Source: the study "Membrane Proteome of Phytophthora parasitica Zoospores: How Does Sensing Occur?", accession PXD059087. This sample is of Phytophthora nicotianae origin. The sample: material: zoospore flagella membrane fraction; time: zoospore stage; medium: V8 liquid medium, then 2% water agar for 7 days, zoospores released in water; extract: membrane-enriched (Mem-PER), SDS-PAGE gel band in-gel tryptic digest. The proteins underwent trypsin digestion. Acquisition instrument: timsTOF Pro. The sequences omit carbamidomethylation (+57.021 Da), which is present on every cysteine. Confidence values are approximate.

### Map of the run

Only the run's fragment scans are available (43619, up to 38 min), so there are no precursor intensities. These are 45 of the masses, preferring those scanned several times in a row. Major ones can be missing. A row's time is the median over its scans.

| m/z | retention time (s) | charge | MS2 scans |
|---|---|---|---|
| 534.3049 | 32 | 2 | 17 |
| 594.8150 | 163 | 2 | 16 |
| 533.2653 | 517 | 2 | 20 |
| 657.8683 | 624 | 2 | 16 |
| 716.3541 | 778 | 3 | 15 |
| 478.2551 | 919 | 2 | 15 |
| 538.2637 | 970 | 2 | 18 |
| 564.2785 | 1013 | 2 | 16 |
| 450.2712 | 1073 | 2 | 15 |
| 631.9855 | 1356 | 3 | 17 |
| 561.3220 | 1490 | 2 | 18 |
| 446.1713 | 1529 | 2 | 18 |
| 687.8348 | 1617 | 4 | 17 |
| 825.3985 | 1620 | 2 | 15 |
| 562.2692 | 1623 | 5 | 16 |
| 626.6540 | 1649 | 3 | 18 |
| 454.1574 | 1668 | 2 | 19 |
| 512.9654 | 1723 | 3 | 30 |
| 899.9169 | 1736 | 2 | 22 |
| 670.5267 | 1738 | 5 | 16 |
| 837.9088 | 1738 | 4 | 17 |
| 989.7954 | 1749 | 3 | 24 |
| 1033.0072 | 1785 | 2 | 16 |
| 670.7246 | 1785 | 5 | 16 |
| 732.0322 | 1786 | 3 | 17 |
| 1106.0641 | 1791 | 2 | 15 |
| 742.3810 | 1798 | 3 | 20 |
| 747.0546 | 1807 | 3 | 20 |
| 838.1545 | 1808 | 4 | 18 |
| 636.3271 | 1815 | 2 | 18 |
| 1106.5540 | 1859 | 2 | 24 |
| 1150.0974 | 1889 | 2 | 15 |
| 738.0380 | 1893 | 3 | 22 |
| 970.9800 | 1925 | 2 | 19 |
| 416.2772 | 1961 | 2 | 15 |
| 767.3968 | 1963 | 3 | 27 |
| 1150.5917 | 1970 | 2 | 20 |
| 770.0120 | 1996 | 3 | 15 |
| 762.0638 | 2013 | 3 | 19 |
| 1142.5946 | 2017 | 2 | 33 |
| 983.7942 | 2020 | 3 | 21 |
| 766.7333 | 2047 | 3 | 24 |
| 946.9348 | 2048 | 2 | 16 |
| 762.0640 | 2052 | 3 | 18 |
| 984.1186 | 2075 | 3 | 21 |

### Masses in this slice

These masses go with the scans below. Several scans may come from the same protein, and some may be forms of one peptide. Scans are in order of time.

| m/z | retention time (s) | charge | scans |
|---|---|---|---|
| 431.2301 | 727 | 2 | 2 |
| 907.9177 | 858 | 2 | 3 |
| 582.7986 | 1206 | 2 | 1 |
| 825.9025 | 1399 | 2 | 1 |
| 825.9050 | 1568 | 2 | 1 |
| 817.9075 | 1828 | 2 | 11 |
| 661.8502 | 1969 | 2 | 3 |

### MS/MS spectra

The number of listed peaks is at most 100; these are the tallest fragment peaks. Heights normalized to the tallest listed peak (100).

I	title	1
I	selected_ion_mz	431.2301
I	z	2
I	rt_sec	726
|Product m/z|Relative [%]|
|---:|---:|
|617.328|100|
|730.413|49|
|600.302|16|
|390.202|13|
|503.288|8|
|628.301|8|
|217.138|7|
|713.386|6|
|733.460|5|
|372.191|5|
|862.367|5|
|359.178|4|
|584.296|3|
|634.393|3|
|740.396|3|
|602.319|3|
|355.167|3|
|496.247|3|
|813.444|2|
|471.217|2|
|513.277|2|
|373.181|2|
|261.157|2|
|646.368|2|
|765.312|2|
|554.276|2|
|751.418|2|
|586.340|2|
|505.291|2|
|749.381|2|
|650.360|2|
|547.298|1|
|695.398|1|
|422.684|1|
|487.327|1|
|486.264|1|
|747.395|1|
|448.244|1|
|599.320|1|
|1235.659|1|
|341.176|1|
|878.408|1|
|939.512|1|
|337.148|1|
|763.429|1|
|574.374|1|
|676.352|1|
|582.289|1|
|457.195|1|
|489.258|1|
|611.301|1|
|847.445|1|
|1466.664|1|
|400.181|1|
Peak identities:
261.157: y2 +NK
390.202: y3 +E
503.288: y4 +I
617.328: y5 +N
730.413: y6 +I
359.178: b3 +MIN
372.191: y3-H2O
486.264: y4-NH3
599.320: y5-H2O
600.302: y5-NH3
713.386: y6-NH3
217.138: a2
Peptide matches:
* MINIENK, probability 0.98

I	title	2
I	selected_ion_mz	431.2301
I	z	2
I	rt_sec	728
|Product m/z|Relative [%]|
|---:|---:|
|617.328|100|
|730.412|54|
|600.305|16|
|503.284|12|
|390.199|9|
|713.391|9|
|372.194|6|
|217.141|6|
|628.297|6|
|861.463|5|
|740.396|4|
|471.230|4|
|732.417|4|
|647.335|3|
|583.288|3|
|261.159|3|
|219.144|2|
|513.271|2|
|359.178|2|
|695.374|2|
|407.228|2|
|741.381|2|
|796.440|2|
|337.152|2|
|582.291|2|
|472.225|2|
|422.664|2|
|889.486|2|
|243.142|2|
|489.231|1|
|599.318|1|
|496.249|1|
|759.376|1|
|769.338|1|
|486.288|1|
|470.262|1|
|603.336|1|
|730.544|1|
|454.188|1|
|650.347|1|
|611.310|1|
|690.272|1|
The same precursor as scan 1 and at about the same time. The peaks in common include scan 1's b3, y2, y3, y4, y5 and y6.
Peak identities:
261.159: y2 +NK
390.199: y3 +E
503.284: y4 +I
617.328: y5 +N
730.412: y6 +I
359.178: b3 +MIN
372.194: y3-H2O
243.142: y4-H2O²⁺
599.318: y5-H2O
600.305: y5-NH3
713.391: y6-NH3
583.288: b5-H2O
217.141: a2
470.262: int INIE
Peptide matches:
* MINIENK, probability 0.99

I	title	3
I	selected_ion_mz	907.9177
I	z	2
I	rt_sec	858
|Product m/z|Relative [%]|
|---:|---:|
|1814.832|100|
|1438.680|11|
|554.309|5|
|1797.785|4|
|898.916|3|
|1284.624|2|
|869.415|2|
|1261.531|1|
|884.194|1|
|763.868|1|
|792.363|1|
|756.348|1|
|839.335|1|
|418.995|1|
Peak identities:
554.309: y5
869.415: y8 +NSN
1284.624: y13
1438.680: y15 +PG
1261.531: b14
898.916: p-H2O²⁺
1814.832: p
Peptide matches:
* MTGSPGPGGFGNSNPPANR, probability 0.60

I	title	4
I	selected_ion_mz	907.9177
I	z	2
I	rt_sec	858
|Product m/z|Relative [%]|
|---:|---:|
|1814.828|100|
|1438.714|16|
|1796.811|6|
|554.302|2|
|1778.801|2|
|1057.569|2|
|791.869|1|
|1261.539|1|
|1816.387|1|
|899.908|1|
Peak identities:
554.302: y5
791.869: y17²⁺
1261.539: b14
1814.828: p
Peptide matches:
* MTGSPGPGGFGNSNPPANR, probability 0.60

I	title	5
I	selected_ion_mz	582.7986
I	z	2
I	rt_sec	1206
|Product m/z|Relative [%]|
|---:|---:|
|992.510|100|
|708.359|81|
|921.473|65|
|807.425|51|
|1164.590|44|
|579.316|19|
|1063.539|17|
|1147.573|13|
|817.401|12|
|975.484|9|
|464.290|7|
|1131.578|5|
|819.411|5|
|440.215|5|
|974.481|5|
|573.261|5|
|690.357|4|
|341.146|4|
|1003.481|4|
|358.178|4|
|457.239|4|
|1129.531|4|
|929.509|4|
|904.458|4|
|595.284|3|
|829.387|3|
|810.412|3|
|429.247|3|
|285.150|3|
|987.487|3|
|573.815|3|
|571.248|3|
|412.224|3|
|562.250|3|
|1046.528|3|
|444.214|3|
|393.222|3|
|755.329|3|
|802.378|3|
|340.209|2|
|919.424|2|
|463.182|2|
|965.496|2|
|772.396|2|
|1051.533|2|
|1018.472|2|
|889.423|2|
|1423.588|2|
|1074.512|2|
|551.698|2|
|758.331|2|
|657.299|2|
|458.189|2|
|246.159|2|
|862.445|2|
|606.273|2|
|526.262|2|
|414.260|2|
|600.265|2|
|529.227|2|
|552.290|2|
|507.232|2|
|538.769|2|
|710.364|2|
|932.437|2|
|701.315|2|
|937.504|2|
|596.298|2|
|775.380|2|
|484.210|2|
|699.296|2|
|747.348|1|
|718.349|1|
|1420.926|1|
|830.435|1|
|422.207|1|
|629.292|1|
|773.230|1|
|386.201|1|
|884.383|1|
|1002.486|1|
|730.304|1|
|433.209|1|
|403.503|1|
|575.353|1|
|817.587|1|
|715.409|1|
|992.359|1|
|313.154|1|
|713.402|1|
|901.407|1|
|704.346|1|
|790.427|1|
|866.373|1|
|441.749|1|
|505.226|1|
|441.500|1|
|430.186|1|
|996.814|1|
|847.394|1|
Peak identities:
464.290: y4
579.316: y5 +D
708.359: y6 +E
807.425: y7 +V
921.473: y8 +N
992.510: y9 +A
1063.539: y10 +A
358.178: b4
457.239: b5 +V
701.315: b7 +ED
919.424: b9 +AF
1018.472: b10 +V
690.357: y6-H2O
904.458: y8-NH3
974.481: y9-H2O
975.484: y9-NH3
1046.528: y10-NH3
341.146: b4-NH3
440.215: b5-NH3
755.329: b8-NH3
901.407: b9-H2O
429.247: a5
1164.590: p
433.209: int DAFV
458.189: int NVED
463.182: int EDAF
Peptide matches:
* TAANVEDAFVK, probability 0.99

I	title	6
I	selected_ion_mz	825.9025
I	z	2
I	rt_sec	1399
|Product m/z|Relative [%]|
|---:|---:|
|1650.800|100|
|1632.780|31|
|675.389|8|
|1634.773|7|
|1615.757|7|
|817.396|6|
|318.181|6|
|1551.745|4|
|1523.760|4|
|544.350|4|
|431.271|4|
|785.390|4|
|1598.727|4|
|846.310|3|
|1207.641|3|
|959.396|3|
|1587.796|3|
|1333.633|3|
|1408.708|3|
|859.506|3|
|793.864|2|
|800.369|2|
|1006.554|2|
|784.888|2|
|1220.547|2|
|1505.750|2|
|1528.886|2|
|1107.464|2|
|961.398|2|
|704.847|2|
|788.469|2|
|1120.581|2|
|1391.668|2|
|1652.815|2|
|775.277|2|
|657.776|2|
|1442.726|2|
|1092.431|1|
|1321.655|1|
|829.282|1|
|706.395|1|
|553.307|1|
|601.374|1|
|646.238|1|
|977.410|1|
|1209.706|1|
Peak identities:
318.181: y3 +GNK
431.271: y4 +I
544.350: y5 +L
675.389: y6 +M
788.469: y7 +I
859.506: y8 +A
1006.554: y9 +M[+15.9949]
1120.581: y10 +N
1207.641: y11 +S
1321.655: y12 +N
1408.708: y13 +S
704.847: y13²⁺
1107.464: b10
1220.547: b11 +L
1333.633: b12 +I
1391.668: y13-NH3
775.277: b7-NH3
846.310: b8-NH3
959.396: b9-NH3
817.396: p-NH3²⁺
1650.800: p
Peptide matches:
* QNSNSNM[+15.9949]AIMLIGNK, probability 0.99

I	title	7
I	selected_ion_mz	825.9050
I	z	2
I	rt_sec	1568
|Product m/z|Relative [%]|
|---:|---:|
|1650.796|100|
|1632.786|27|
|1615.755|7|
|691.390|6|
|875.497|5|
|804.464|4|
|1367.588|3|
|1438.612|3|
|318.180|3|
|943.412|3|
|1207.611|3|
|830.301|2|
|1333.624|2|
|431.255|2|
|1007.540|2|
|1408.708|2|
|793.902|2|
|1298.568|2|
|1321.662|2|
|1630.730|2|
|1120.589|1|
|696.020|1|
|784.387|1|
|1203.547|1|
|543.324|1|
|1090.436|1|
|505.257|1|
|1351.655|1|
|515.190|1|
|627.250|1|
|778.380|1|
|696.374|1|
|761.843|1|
The same precursor as scan 6, but 3 min later. A modification may sit on another residue here, which would move the fragments between the two sites. Shared peaks include scan 6's b12, y3, y10, y12 and y13.
Peak identities:
318.180: y3 +GNK
431.255: y4 +I
691.390: y6 +M[+15.9949]L
804.464: y7 +I
875.497: y8 +A
1120.589: y10 +NM
1207.611: y11 +S
1321.662: y12 +N
1408.708: y13 +S
1333.624: b12
627.250: b6-H2O
830.301: b8-NH3
943.412: b9-NH3
1090.436: b10-NH3
793.902: p-CH4SO²⁺
1650.796: p
Peptide matches:
* QNSNSNMAIM[+15.9949]LIGNK, probability 0.99

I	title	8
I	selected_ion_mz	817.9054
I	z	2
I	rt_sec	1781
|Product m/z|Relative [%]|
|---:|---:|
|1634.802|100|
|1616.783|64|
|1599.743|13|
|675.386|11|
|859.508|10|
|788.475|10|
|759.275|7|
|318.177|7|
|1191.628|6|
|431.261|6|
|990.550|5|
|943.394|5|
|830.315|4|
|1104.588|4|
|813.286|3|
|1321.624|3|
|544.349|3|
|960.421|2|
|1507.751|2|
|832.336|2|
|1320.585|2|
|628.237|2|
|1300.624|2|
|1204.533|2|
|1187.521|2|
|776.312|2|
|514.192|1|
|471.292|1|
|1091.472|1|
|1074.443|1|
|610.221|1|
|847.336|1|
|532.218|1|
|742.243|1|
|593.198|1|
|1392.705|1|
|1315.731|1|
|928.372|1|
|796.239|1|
Compared with scan 6, this peptide measures about 15.99 Da lighter. The peaks in common include that scan's y3, y4, y5, y6, y7 and y8. Moved by the same mass: that scan's b10 to 1091.472, b11 to 1204.533, y9 to 990.550, y10 to 1104.588, y11 to 1191.628.
Peak identities:
318.177: y3 +GNK
431.261: y4 +I
544.349: y5 +L
675.386: y6 +M
788.475: y7 +I
859.508: y8 +A
990.550: y9 +M
1104.588: y10 +N
1191.628: y11 +S
1392.705: y13 +SN
776.312: b7
847.336: b8 +A
960.421: b9 +I
1091.472: b10 +M
1204.533: b11 +L
514.192: b5-NH3
628.237: b6-NH3
759.275: b7-NH3
830.315: b8-NH3
943.394: b9-NH3
1074.443: b10-NH3
1187.521: b11-NH3
1300.624: b12-NH3
1634.802: p
Peptide matches:
* QNSNSNMAIMLIGNK, probability 0.99

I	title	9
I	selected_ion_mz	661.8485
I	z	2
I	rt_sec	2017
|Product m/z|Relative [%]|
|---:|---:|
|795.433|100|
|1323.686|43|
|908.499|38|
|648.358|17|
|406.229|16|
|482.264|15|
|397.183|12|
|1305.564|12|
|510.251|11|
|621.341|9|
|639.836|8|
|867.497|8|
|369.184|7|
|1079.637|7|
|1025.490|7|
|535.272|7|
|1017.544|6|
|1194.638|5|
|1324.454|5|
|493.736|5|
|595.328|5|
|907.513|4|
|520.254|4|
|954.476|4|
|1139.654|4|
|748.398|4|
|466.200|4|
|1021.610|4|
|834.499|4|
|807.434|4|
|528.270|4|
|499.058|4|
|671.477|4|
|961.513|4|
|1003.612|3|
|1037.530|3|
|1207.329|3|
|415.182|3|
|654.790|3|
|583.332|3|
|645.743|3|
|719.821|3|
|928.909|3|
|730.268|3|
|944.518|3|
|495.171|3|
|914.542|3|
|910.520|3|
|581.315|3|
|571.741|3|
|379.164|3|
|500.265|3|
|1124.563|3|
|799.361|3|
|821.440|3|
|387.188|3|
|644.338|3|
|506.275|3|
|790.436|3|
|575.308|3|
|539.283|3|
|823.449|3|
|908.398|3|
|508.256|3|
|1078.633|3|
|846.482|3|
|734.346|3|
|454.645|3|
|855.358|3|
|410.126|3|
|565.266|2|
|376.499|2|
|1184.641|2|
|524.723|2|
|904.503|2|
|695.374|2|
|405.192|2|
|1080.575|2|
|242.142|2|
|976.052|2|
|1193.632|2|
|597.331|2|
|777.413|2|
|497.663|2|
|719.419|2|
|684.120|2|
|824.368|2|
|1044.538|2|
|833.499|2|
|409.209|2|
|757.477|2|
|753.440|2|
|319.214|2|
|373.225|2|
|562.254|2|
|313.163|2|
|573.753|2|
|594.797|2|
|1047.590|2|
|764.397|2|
Peak identities:
406.229: y4
535.272: y5 +E
648.358: y6 +L
795.433: y7 +F
908.499: y8 +I
1021.610: y9 +L
1078.633: y10 +G
1193.632: y11 +N[+0.9840]
597.331: y11²⁺
415.182: b4
528.270: b5 +I
777.413: y7-H2O
510.251: b5-H2O
387.188: a4
Peptide matches:
* EN[+0.9840]GLIFLETSAK, probability 0.98

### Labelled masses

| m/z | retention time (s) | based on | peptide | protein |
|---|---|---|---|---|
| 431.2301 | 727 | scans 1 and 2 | MINIENK | GTP-binding protein YPTC4 (W2LHE8) |
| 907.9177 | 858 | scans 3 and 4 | MTGSPGPGGFGNSNPPANR (uncertain) | GTP-binding protein YPTC4 (W2LHE8), if the peptide is right |
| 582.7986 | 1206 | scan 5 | TAANVEDAFVK | GTP-binding protein YPTC4 (W2LHE8) |
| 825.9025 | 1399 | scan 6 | QNSNSNM[+15.9949]AIMLIGNK | GTP-binding protein YPTC4 (W2LHE8) |
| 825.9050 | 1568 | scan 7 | QNSNSNMAIM[+15.9949]LIGNK | GTP-binding protein YPTC4 (W2LHE8) |
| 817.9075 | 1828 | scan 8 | QNSNSNMAIMLIGNK | GTP-binding protein YPTC4 (W2LHE8) |
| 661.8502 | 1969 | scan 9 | EN[+0.9840]GLIFLETSAK | GTP-binding protein YPTC4 (W2LHE8) |

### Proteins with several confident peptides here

- Scans 1, 2, 5, 6, 7, 8 and 9: 4 peptides of GTP-binding protein YPTC4 (AM587_10014329, W2LHE8). These scans cover residues 47-53, 106-120 and 140-162 of its 210 residues. Scans 3 and 4 may belong here too.